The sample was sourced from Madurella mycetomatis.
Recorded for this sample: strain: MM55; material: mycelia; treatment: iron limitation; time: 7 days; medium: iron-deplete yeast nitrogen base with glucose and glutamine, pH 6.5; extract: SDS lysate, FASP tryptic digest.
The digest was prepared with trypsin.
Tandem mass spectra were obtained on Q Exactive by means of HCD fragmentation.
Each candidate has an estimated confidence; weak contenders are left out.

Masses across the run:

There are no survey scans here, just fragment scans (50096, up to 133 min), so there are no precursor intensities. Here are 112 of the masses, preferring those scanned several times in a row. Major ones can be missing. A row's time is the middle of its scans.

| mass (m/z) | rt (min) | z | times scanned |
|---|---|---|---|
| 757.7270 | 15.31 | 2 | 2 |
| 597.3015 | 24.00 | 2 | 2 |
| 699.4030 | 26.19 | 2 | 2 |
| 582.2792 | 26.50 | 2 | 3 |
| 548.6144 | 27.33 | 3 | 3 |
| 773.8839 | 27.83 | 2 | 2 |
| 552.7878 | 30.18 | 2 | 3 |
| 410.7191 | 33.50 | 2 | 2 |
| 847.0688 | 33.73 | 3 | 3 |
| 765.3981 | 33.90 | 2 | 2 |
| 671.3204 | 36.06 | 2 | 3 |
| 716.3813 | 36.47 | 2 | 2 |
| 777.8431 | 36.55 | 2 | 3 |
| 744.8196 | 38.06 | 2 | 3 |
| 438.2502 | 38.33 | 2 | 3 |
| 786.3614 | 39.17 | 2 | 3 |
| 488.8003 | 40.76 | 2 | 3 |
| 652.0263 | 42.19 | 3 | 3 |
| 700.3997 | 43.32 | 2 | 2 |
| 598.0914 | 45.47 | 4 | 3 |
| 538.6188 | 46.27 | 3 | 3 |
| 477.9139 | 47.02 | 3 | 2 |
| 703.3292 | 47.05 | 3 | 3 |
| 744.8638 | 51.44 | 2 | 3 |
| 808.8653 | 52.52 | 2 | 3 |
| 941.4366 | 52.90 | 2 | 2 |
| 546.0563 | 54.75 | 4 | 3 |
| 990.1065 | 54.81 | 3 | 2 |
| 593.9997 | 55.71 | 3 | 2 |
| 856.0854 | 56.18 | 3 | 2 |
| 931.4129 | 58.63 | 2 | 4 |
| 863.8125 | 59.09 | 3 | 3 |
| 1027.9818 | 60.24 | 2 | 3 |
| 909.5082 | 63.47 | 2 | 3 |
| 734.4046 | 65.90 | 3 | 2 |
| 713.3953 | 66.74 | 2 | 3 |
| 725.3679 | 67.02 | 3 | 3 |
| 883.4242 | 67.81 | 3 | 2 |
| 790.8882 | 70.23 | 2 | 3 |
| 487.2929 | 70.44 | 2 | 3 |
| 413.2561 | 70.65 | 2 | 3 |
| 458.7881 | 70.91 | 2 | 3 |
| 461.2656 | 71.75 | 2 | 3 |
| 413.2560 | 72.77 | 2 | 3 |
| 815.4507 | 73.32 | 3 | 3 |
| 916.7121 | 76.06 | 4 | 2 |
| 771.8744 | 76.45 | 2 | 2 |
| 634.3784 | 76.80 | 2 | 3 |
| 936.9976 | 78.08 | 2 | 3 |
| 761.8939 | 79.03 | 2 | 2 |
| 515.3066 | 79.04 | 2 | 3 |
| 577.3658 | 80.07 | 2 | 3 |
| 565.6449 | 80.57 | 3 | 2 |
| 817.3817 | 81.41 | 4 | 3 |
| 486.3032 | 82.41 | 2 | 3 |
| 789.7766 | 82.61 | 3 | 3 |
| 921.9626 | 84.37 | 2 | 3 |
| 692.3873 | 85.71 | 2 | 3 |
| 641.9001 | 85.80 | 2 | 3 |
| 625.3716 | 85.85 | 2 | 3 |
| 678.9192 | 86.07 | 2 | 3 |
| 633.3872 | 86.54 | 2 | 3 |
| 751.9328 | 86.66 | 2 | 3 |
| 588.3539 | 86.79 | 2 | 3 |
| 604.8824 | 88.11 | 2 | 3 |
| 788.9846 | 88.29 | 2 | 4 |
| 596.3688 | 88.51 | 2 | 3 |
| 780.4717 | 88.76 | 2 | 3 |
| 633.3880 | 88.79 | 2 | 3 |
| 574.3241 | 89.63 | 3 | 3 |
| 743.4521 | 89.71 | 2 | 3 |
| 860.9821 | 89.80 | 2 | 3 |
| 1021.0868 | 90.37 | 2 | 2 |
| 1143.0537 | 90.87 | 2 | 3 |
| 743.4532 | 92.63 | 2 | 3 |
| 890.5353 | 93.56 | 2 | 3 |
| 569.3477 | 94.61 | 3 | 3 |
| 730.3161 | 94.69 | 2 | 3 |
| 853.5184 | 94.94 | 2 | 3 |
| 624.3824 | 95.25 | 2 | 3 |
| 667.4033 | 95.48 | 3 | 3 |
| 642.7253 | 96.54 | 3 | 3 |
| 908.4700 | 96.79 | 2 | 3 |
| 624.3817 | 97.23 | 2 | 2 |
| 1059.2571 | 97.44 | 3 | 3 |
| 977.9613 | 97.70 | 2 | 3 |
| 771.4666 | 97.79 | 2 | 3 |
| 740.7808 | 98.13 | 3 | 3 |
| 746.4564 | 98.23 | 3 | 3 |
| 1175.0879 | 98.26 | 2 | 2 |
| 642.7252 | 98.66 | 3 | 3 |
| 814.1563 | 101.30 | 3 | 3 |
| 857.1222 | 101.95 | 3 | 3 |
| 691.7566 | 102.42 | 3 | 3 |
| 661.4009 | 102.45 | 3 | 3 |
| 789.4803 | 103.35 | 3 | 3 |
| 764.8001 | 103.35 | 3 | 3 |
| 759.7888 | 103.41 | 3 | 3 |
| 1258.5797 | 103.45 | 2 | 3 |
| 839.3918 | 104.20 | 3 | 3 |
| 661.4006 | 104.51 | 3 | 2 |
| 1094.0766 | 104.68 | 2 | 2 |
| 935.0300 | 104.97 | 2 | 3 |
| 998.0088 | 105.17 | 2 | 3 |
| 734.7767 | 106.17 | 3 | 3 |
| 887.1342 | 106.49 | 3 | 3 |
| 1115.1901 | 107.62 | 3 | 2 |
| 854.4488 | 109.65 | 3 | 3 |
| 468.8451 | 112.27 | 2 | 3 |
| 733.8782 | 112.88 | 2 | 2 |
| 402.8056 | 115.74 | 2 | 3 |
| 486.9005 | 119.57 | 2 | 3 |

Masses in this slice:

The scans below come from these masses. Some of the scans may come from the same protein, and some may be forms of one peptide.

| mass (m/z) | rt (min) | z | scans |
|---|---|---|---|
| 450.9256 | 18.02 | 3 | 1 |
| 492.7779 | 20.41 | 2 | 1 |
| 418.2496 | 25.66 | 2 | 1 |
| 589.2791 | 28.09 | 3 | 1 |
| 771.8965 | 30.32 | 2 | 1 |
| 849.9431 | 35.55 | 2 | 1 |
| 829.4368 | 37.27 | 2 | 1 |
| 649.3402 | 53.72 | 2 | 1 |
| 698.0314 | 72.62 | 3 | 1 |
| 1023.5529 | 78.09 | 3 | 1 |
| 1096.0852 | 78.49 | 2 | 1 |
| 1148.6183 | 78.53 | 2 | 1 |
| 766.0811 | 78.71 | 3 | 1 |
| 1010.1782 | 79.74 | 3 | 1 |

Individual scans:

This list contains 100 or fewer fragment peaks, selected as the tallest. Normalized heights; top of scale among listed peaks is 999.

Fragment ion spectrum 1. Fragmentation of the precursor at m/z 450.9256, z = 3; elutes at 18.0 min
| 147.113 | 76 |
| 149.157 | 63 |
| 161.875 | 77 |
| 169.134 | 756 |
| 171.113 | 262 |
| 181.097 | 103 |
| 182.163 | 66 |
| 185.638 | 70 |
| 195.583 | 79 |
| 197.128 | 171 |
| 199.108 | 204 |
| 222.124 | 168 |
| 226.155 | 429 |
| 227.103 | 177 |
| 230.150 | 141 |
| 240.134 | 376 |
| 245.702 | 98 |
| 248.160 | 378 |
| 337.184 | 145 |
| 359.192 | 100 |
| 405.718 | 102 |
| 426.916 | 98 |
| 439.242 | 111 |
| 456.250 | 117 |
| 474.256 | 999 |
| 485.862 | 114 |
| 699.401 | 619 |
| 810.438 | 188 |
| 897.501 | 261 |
Peak identities:
147.113 → y1 +K
248.160 → y2 +T
474.256 → y4 +PE
699.401 → y6 +PK
897.501 → y8 +PT
359.192 → y3-H2O
456.250 → y4-H2O
240.134 → b2-H2O
337.184 → b3-H2O
230.150 → a2
169.134 → int(PV-CO)
171.113 → int(PT-CO)
181.097 → int(PT-H2O)
197.128 → int(PV)
199.108 → int(PT)
226.155 → int(KP)
227.103 → int(PE)
Plausible peptides:
1) EKPVPTPKPETK - high, 90%

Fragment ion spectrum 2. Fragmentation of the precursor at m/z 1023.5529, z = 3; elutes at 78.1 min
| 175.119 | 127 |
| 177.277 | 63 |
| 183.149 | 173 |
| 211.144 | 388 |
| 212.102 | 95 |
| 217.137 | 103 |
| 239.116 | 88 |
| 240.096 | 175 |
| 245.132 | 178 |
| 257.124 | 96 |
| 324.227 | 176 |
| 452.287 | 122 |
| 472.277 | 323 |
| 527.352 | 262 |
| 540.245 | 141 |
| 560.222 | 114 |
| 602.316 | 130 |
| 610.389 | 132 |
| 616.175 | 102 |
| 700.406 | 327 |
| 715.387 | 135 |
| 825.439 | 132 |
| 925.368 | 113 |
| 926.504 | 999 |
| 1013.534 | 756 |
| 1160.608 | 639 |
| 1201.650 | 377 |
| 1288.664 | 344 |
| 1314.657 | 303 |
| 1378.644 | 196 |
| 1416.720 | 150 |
Peak identities:
175.119 → y1 +R
700.406 → y6
926.504 → y8 +PE
1013.534 → y9 +S
1160.608 → y10 +F
1288.664 → y11 +Q
1416.720 → y12 +Q
245.132 → b2 +ML
1201.650 → b11
217.137 → a2
183.149 → int(IP-CO)
211.144 → int(IP)
257.124 → int(QQ)
324.227 → int(IPL)
452.287 → int(PLLQ)
540.245 → int(PEAQN)
Plausible peptides:
1) MLLEGTKTDVIPLLQQQFSPEAQNVIR - high, 90%

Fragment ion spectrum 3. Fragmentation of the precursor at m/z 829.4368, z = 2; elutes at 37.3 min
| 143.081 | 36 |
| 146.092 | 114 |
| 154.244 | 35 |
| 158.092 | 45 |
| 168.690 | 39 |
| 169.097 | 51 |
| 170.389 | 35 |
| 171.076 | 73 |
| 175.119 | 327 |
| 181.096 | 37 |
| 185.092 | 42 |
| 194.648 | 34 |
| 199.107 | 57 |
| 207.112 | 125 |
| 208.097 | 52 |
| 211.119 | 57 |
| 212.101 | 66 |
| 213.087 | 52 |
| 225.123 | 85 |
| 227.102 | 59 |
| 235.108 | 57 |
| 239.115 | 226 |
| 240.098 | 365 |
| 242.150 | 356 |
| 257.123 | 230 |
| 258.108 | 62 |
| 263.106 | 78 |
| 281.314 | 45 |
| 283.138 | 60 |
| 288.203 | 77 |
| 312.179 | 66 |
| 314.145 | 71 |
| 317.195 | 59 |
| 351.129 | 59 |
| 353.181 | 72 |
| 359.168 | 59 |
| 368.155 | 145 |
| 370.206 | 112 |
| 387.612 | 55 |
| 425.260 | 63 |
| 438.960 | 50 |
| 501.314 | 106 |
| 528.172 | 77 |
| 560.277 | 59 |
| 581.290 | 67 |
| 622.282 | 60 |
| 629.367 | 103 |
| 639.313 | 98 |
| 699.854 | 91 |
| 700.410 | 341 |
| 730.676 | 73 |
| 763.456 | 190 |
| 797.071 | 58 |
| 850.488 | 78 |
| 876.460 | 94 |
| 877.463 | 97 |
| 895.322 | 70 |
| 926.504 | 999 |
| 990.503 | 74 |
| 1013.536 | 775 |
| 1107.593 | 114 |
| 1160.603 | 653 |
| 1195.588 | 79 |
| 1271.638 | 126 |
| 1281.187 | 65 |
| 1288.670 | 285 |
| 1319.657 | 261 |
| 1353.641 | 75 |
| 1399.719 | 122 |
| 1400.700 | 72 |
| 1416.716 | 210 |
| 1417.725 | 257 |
Relative to scan 2, the neutral mass is about 1410.78 Da lighter. The peaks in common include that scan's y1, y6, y8, y9, y10, y11 and y12.
Peak identities:
175.119 → y1 +R
288.203 → y2 +I
501.314 → y4 +NV
629.367 → y5 +Q
700.410 → y6 +A
926.504 → y8 +PE
1013.536 → y9 +S
1160.603 → y10 +F
1288.670 → y11 +Q
1416.716 → y12 +Q
242.150 → b2 +LQ
370.206 → b3 +Q
158.092 → y1-NH3
1271.638 → y11-NH3
699.854 → y12-H2O^2
225.123 → b2-NH3
353.181 → b3-NH3
1353.641 → b12-NH3
185.092 → int(SP)
199.107 → int(PE-CO)
207.112 → int(FS-CO)
227.102 → int(PE)
235.108 → int(FS)
257.123 → int(QQ)
314.145 → int(AQN)
639.313 → int(PEAQNV)
1417.725 → y12 isotope
Plausible peptides:
1) LQQQFSPEAQNVIR - very high, 99%

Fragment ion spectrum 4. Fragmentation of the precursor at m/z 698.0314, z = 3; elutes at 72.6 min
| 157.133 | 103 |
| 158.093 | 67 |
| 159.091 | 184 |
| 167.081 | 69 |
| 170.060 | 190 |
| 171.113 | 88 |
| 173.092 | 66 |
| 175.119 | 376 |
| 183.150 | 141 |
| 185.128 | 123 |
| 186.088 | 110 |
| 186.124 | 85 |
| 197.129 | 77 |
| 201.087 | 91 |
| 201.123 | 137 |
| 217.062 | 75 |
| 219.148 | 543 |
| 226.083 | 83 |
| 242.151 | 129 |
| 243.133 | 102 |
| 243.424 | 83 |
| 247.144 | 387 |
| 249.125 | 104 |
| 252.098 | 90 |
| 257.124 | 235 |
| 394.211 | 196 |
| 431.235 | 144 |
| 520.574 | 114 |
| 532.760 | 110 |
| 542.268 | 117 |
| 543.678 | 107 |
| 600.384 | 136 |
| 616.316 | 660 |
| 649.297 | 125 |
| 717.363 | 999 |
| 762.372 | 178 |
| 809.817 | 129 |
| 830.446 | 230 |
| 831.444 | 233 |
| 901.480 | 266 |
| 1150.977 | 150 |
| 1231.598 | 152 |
Peak identities:
175.119 → y1 +R
431.235 → y4 +NAA
616.316 → y6 +GQ
717.363 → y7 +T
830.446 → y8 +L
901.480 → y9 +A
247.144 → b2 +FV
394.211 → b3 +F
158.093 → y1-NH3
542.268 → y5-NH3
219.148 → a2
157.133 → int(AL-CO)
173.092 → int(EA-CO)
185.128 → int(AL)
186.088 → int(GQ)
201.087 → int(EA)
243.133 → int(LE)
257.124 → int(GQA)
831.444 → y8 isotope
Plausible peptides:
1) FVFVGQALEAEALTGQNAAR - high, 90%

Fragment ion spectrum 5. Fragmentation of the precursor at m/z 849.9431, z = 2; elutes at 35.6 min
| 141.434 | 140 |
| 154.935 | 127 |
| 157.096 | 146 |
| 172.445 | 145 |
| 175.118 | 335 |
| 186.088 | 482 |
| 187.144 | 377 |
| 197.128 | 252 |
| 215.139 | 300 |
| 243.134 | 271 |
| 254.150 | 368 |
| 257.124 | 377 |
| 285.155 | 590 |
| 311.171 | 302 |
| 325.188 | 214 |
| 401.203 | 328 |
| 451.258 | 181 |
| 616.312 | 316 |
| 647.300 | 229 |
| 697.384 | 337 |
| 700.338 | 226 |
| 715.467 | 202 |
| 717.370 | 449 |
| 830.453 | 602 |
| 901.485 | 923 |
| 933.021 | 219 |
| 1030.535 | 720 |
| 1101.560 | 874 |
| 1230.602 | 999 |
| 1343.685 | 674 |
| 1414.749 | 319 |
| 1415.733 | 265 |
Relative to scan 4, the neutral mass is about 393.20 Da lighter. Shared peaks include scan 4's y1, y6, y7, y8 and y9.
Peak identities:
175.118 → y1 +R
616.312 → y6
717.370 → y7 +T
830.453 → y8 +L
901.485 → y9 +A
1030.535 → y10 +E
1101.560 → y11 +A
1230.602 → y12 +E
1343.685 → y13 +L
1414.749 → y14 +A
157.096 → b2 +VG
285.155 → b3 +Q
700.338 → y7-NH3
451.258 → b5-H2O
186.088 → int(GQ)
187.144 → int(LT-CO)
197.128 → int(LT-H2O)
215.139 → int(LT)
243.134 → int(LE)
257.124 → int(GQA)
Plausible peptides:
1) VGQALEAEALTGQNAAR - very high, 99%

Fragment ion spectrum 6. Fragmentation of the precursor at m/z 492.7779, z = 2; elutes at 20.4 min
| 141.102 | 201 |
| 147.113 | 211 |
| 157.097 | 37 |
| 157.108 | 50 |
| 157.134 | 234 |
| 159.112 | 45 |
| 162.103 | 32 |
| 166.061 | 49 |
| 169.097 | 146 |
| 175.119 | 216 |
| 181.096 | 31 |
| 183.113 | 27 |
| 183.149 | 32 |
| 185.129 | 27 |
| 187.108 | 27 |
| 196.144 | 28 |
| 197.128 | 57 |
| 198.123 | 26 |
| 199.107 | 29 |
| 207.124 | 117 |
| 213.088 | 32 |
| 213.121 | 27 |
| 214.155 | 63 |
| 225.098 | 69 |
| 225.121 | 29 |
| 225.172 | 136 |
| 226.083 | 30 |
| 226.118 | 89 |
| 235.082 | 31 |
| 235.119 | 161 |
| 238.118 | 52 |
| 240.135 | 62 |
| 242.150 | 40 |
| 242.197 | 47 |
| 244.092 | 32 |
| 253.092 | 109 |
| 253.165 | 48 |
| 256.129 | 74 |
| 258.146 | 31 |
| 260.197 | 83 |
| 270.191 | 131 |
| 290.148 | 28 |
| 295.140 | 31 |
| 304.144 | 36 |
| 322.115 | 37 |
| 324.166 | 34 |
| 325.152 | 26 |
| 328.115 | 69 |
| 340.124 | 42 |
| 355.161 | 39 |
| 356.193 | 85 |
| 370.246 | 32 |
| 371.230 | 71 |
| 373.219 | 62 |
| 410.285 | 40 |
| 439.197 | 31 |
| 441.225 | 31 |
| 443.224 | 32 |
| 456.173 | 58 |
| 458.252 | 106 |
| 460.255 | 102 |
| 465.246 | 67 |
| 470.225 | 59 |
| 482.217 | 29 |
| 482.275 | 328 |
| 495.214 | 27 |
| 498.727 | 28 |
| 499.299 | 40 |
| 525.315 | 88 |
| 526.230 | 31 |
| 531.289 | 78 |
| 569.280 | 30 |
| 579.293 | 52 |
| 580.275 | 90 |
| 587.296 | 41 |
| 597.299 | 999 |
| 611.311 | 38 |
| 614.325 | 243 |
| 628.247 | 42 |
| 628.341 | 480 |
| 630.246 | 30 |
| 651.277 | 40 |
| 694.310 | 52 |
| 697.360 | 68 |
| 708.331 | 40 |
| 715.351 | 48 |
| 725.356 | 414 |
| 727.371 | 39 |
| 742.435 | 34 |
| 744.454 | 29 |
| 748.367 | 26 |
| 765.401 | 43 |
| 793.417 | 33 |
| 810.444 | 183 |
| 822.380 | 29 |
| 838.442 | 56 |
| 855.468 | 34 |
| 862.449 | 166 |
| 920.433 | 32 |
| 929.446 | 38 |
Peak identities:
147.113 → y1 +K
260.197 → y2 +L
270.191 → b2 +RL
482.275 → b4 +PD
597.299 → b5 +D
725.356 → b6 +Q
838.442 → b7 +L
370.246 → y3-H2O
371.230 → y3-NH3
810.444 → y7-H2O
253.165 → b2-NH3
465.246 → b4-NH3
579.293 → b5-H2O
580.275 → b5-NH3
290.148 → b5-H2O^2
708.331 → b6-NH3
242.197 → a2
697.360 → a6
328.115 → int(PDD)
456.173 → int(PDDQ)
Plausible peptides:
1) RLPDDQLK - very high, 99%

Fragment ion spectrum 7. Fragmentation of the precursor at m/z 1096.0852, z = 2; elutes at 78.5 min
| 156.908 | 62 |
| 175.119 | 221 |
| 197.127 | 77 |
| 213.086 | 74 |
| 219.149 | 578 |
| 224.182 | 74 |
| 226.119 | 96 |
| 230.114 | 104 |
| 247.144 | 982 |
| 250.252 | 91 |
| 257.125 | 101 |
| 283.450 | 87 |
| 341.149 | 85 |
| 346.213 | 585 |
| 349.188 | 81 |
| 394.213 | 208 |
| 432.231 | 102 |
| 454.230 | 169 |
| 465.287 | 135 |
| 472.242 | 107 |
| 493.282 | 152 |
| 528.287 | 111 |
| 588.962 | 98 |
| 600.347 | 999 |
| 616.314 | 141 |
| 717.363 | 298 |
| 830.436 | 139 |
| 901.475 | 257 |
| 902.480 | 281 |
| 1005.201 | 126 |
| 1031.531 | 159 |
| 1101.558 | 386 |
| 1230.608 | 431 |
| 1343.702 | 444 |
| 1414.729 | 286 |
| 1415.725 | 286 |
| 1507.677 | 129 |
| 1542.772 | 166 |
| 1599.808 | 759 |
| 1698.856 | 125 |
Relative to scan 4, this peptide measures about 99.08 Da heavier. Recurring here: scan 4's y1, y6, y7, y8 and y9.
Peak identities:
175.119 → y1 +R
616.314 → y6
717.363 → y7 +T
830.436 → y8 +L
901.475 → y9 +A
1101.558 → y11 +AE
1230.608 → y12 +E
1343.702 → y13 +L
1414.729 → y14 +A
1542.772 → y15 +Q
1599.808 → y16 +G
1698.856 → y17 +V
247.144 → b2 +VF
346.213 → b3 +V
493.282 → b4 +F
219.149 → a2
465.287 → a4
257.125 → int(GQA)
394.213 → int(FVF)
902.480 → y9 isotope
1415.725 → y14 isotope
Plausible peptides:
1) VFVFVGQALEAEALTGQNAAR - high, 90%

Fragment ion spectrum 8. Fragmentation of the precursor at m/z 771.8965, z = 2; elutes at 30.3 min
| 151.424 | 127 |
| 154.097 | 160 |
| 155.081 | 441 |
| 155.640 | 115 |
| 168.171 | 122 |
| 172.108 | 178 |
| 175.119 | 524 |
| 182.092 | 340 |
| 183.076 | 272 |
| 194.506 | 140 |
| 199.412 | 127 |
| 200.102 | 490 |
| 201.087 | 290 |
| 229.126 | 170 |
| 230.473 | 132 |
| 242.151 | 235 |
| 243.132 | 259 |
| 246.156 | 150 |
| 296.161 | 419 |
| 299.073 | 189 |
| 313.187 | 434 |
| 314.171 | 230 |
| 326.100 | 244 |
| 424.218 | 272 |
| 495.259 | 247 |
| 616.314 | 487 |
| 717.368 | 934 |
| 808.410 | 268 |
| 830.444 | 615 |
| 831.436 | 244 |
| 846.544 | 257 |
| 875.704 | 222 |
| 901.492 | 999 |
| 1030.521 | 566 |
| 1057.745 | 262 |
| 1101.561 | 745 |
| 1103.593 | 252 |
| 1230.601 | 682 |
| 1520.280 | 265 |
Relative to scan 5, the neutral mass is about 156.09 Da lighter. Recurring here: scan 5's y1, y6, y7, y8, y9, y10, y11 and y12.
Peak identities:
175.119 → y1 +R
246.156 → y2 +A
616.314 → y6
717.368 → y7 +T
830.444 → y8 +L
901.492 → y9 +A
1030.521 → y10 +E
1101.561 → y11 +A
1230.601 → y12 +E
200.102 → b2 +QA
313.187 → b3 +L
229.126 → y2-NH3
182.092 → b2-H2O
183.076 → b2-NH3
296.161 → b3-NH3
424.218 → b4-H2O
495.259 → b5-H2O
808.410 → b8-H2O
172.108 → a2
201.087 → int(EA)
243.132 → int(LE)
314.171 → int(ALE)
Plausible peptides:
1) QALEAEALTGQNAAR - very high, 99%

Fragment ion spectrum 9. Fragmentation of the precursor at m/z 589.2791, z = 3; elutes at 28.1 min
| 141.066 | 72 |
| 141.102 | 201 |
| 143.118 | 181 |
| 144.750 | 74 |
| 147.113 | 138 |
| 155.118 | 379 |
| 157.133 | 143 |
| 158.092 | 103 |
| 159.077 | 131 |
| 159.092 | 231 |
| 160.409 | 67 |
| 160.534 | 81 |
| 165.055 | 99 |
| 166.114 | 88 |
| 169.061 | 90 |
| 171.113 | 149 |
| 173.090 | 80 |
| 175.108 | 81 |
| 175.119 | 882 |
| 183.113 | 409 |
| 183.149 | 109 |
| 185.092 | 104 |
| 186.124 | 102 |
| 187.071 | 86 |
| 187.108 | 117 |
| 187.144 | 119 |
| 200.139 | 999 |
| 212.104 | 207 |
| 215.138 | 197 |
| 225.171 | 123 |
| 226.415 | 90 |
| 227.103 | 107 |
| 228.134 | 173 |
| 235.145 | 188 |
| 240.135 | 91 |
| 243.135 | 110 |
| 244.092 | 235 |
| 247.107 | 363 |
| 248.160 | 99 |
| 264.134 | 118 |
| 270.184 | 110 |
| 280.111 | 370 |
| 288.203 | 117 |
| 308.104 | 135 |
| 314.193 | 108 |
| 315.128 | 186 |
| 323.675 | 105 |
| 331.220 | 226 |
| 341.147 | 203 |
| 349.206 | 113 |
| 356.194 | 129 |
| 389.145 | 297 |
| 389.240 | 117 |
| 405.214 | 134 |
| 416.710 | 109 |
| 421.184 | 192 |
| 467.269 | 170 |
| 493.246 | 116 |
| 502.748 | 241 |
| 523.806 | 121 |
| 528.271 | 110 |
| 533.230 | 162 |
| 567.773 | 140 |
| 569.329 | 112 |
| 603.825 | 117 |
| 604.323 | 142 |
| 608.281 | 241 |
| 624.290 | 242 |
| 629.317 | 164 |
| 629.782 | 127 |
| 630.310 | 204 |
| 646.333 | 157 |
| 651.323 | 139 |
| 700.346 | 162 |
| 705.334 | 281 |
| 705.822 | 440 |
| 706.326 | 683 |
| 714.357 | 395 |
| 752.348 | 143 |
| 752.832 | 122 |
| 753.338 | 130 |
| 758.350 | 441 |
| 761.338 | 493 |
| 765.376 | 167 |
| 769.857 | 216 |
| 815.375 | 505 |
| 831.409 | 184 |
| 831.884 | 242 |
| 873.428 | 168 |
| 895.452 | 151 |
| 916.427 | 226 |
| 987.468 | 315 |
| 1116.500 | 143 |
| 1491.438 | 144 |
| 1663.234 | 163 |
Peak identities:
175.119 → y1 +R
331.220 → y2 +R
166.114 → y2^2
646.333 → y4 +WE
323.675 → y4^2
416.710 → y6^2 +GE
502.748 → y8^2 +AT
624.290 → y10^2 +NE
705.822 → y11^2 +Y
769.857 → y12^2 +Q
228.134 → b2 +NL
356.194 → b3 +Q
158.092 → y1-NH3
314.193 → y2-NH3
629.317 → y4-NH3
758.350 → y5-NH3
987.468 → y8-NH3
1116.500 → y9-NH3
761.338 → y12-NH3^2
815.375 → b7-H2O
916.427 → b8-H2O
200.139 → a2
315.128 → int(NEA)
405.214 → int(LQY)
159.092 → imm W
706.326 → y11^2 isotope
Plausible peptides:
1) NLQYNEATGEWERR - very high, 99%

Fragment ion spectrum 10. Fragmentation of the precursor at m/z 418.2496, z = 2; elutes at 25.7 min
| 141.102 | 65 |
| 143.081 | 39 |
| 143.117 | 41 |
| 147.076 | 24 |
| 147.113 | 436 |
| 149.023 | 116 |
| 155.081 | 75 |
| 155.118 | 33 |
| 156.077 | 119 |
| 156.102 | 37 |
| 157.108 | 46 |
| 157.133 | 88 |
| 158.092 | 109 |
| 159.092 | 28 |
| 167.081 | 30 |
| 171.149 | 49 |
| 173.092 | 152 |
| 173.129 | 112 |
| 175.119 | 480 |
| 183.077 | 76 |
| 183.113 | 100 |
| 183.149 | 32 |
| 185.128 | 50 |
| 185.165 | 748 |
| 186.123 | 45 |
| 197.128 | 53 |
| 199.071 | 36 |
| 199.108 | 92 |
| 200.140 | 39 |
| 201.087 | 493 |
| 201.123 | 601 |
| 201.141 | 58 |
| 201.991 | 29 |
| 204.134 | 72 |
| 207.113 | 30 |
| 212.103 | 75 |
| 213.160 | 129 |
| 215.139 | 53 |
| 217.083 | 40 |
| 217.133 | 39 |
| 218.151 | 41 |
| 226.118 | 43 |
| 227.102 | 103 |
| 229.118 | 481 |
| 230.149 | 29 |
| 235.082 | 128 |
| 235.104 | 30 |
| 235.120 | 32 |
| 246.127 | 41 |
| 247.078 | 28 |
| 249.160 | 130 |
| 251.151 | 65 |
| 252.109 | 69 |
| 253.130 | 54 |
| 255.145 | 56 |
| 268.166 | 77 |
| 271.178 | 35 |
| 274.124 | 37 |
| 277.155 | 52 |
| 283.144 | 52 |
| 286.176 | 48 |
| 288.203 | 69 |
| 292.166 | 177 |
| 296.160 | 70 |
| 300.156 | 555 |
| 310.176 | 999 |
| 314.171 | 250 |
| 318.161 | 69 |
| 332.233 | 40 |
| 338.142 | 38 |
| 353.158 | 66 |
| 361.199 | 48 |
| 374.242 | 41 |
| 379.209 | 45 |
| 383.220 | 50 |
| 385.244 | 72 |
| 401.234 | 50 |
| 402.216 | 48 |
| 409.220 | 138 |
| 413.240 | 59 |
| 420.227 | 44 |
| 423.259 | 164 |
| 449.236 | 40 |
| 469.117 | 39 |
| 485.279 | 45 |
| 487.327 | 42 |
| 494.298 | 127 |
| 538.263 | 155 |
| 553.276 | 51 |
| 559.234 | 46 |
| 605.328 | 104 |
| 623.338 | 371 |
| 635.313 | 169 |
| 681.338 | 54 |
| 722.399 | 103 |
Peak identities:
147.113 → y1 +K
310.176 → y2 +Y
423.259 → y3 +I
494.298 → y4 +A
623.338 → y5 +E
213.160 → b2 +IV
413.240 → b4 +EA
292.166 → y2-H2O
605.328 → y5-H2O
185.165 → a2
385.244 → a4
296.160 → int(EAI-H2O)
300.156 → int(VEA)
314.171 → int(EAI)
Plausible peptides:
1) IVEAIYK - very high, 99%

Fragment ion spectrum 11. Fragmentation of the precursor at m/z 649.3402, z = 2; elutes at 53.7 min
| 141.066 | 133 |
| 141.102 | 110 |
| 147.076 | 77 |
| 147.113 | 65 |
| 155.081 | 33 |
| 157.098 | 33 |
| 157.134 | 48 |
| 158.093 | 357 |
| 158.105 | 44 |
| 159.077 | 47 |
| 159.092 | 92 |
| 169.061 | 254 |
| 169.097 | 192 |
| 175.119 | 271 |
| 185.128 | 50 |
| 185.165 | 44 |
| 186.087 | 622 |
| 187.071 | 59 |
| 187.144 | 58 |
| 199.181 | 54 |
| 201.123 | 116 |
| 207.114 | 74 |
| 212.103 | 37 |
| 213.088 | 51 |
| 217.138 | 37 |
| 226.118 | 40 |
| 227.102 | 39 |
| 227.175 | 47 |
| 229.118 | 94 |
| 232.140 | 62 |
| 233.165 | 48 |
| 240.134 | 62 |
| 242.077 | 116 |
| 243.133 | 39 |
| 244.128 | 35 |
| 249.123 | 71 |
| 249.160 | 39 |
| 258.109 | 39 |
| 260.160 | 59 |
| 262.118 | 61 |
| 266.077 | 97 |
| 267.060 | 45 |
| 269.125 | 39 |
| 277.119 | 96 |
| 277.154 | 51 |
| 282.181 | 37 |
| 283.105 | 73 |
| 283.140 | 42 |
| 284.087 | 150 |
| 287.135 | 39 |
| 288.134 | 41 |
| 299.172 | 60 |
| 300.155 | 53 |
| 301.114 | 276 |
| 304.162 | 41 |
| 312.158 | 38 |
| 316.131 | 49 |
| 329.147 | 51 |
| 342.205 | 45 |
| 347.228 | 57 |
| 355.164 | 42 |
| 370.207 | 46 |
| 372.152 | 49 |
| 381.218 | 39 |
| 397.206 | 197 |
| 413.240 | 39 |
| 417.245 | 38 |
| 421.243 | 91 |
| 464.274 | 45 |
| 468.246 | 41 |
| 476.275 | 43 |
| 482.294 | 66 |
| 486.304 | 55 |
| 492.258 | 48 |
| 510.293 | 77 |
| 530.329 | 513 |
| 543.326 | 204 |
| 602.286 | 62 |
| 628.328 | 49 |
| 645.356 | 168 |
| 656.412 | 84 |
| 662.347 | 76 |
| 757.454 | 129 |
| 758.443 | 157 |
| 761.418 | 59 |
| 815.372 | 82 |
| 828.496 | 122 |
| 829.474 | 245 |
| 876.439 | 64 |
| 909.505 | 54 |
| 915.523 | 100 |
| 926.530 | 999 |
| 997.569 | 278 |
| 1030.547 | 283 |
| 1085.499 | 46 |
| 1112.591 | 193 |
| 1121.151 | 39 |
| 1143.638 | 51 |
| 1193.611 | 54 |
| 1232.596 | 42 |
Peak identities:
175.119 → y1 +R
304.162 → y2 +E
417.245 → y3 +L
530.329 → y4 +L
645.356 → y5 +D
758.443 → y6 +I
829.474 → y7 +A
926.530 → y8 +P
997.569 → y9 +A
1112.591 → y10 +D
186.087 → b2 +NA
301.114 → b3 +D
372.152 → b4 +A
287.135 → y2-NH3
628.328 → y5-NH3
909.505 → y8-NH3
169.061 → b2-NH3
283.105 → b3-H2O
284.087 → b3-NH3
158.093 → a2
141.102 → int(AP-CO)
157.134 → int(AI-CO)
159.077 → int(AD-CO)
169.097 → int(AP)
185.128 → int(AI)
187.071 → int(AD)
199.181 → int(LL-CO)
201.123 → int(ID-CO)
227.175 → int(LL)
229.118 → int(ID)
240.134 → int(APA)
243.133 → int(LE)
258.109 → int(ADA)
282.181 → int(PAI)
300.155 → int(AID)
342.205 → int(IDL)
355.164 → int(ADAP)
397.206 → int(PAID)
413.240 → int(AIDL)
510.293 → int(PAIDL)
Plausible peptides:
1) NADAPAIDLLER - very high, 99%

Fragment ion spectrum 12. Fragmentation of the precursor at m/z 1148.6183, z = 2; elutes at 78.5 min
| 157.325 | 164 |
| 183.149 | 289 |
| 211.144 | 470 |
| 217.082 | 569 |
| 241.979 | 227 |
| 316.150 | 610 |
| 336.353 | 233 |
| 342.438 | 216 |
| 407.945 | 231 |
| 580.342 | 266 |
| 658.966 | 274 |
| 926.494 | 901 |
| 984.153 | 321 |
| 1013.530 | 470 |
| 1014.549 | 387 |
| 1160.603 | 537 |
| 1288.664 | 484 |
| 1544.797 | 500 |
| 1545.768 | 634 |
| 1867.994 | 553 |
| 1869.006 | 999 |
Against scan 3, the neutral mass is about 638.36 Da heavier. The peaks in common include scan 3's y8, y9, y10 and y11.
Peak identities:
926.494 → y8
1013.530 → y9 +S
1160.603 → y10 +F
1288.664 → y11 +Q
1544.797 → y13 +QQ
1867.994 → y16 +PLL
217.082 → b2 +TD
316.150 → b3 +V
183.149 → int(IP-CO)
211.144 → int(IP)
580.342 → int(PLLQQ)
1869.006 → y16 isotope
Plausible peptides:
1) TDVIPLLQQQFSPEAQNVIR - high, 90%

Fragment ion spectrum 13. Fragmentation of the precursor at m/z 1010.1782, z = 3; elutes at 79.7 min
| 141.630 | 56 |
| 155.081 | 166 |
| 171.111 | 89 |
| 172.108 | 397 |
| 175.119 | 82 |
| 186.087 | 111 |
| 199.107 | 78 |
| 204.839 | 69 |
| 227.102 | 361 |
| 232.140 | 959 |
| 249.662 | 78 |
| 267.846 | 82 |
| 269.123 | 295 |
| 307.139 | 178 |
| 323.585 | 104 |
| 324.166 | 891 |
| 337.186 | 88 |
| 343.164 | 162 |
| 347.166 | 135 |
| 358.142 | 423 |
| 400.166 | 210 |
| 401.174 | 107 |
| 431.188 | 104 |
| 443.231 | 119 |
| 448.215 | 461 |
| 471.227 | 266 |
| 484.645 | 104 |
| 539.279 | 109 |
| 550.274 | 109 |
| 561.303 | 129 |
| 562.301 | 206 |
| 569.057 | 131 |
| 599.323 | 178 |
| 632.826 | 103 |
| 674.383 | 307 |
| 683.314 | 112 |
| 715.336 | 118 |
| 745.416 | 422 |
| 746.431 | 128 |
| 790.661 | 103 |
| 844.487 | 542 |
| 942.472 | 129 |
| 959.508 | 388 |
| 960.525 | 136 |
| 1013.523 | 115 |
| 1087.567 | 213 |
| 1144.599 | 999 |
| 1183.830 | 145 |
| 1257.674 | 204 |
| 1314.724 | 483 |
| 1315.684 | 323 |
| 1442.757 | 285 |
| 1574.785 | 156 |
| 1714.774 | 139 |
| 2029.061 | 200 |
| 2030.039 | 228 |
Peak identities: none
Plausible peptides: no peptide assigned

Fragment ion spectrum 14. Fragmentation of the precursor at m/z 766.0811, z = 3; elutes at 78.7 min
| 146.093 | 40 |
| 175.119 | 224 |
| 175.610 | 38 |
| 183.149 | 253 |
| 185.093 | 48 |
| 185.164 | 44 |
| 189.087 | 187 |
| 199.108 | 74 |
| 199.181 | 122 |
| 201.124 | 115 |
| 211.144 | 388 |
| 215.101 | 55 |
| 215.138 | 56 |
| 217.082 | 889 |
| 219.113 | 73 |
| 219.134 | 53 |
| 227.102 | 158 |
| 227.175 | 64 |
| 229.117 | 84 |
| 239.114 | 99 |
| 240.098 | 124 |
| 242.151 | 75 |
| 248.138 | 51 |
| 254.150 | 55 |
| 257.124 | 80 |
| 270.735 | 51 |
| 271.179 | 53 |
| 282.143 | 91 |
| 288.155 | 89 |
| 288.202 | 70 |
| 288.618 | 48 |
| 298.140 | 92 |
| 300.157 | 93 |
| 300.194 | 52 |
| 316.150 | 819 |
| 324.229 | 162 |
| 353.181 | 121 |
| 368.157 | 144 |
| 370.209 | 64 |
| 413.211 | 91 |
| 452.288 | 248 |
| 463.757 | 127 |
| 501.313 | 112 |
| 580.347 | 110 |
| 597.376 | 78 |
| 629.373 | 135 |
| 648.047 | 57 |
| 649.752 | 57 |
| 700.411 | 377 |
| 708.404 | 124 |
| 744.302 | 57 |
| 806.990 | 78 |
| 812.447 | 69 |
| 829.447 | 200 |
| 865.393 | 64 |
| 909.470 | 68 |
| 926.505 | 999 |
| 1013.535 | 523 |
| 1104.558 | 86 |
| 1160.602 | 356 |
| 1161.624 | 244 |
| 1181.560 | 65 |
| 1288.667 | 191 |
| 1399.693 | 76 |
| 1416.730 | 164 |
Same neutral mass as scan 12, in a different charge state and at about the same time. The peaks in common include that scan's b2, b3, y8, y9, y10 and y11.
Peak identities:
175.119 → y1 +R
288.202 → y2 +I
501.313 → y4 +NV
629.373 → y5 +Q
700.411 → y6 +A
829.447 → y7 +E
926.505 → y8 +P
463.757 → y8^2
1013.535 → y9 +S
1160.602 → y10 +F
1288.667 → y11 +Q
1416.730 → y12 +Q
217.082 → b2 +TD
316.150 → b3 +V
271.179 → y2-NH3
909.470 → y8-NH3
1399.693 → y12-NH3
298.140 → b3-H2O
189.087 → a2
288.155 → a3
183.149 → int(IP-CO)
185.093 → int(SP)
199.108 → int(PE-CO)
199.181 → int(LL-CO)
211.144 → int(IP)
215.101 → int(DV)
227.102 → int(PE)
227.175 → int(LL)
242.151 → int(LQ)
257.124 → int(QQ)
324.229 → int(IPL)
370.209 → int(LQQ)
413.211 → int(AQNV)
452.288 → int(PLLQ)
580.347 → int(PLLQQ)
708.404 → int(PLLQQQ)
Plausible peptides:
1) TDVIPLLQQQFSPEAQNVIR - very high, 99%

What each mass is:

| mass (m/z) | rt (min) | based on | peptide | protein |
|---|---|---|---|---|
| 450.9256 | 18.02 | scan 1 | EKPVPTPKPETK | Ribosome biogenesis regulatory protein (A0A175W604) |
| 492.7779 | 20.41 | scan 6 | RLPDDQLK | Calcium-binding protein NCS-1 (A0A175W577) |
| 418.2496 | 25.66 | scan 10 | IVEAIYK | Calcium-binding protein NCS-1 (A0A175W577) |
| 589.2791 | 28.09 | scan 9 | NLQYNEATGEWERR | Ribosome biogenesis regulatory protein (A0A175W604) |
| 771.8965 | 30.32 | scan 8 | QALEAEALTGQNAAR | Importin subunit beta-3 (A0A175VUR9) |
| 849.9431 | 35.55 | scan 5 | VGQALEAEALTGQNAAR | Importin subunit beta-3 (A0A175VUR9) |
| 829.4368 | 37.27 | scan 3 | LQQQFSPEAQNVIR | Importin subunit beta-3 (A0A175VUR9) |
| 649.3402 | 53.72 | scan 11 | NADAPAIDLLER | Mitogen-activated protein kinase (A0A175W3M6) |
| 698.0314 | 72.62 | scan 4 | FVFVGQALEAEALTGQNAAR | Importin subunit beta-3 (A0A175VUR9) |
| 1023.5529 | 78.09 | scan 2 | MLLEGTKTDVIPLLQQQFSPEAQNVIR | Importin subunit beta-3 (A0A175VUR9) |
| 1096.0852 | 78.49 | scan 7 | VFVFVGQALEAEALTGQNAAR | Importin subunit beta-3 (A0A175VUR9) |
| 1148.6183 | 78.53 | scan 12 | TDVIPLLQQQFSPEAQNVIR | Importin subunit beta-3 (A0A175VUR9) |
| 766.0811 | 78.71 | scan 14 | TDVIPLLQQQFSPEAQNVIR | Importin subunit beta-3 (A0A175VUR9) |
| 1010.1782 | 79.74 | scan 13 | unknown | - |

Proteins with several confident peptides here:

- Scans 1 and 9: 2 peptides of Ribosome biogenesis regulatory protein (MMYC01_204565, A0A175W604). These scans cover residues 95-106 and 126-139 of its 201 residues.
- Scans 2, 3, 4, 5, 7, 8, 12 and 14: 7 peptides of Importin subunit beta-3 (MMYC01_207965, A0A175VUR9). These scans cover residues 1040-1060 and 1067-1093 of its 1097 residues.
- Scans 6 and 10: 2 peptides of Calcium-binding protein NCS-1 (MMYC01_204856, A0A175W577). These scans cover residues 8-15 and 125-131 of its 191 residues.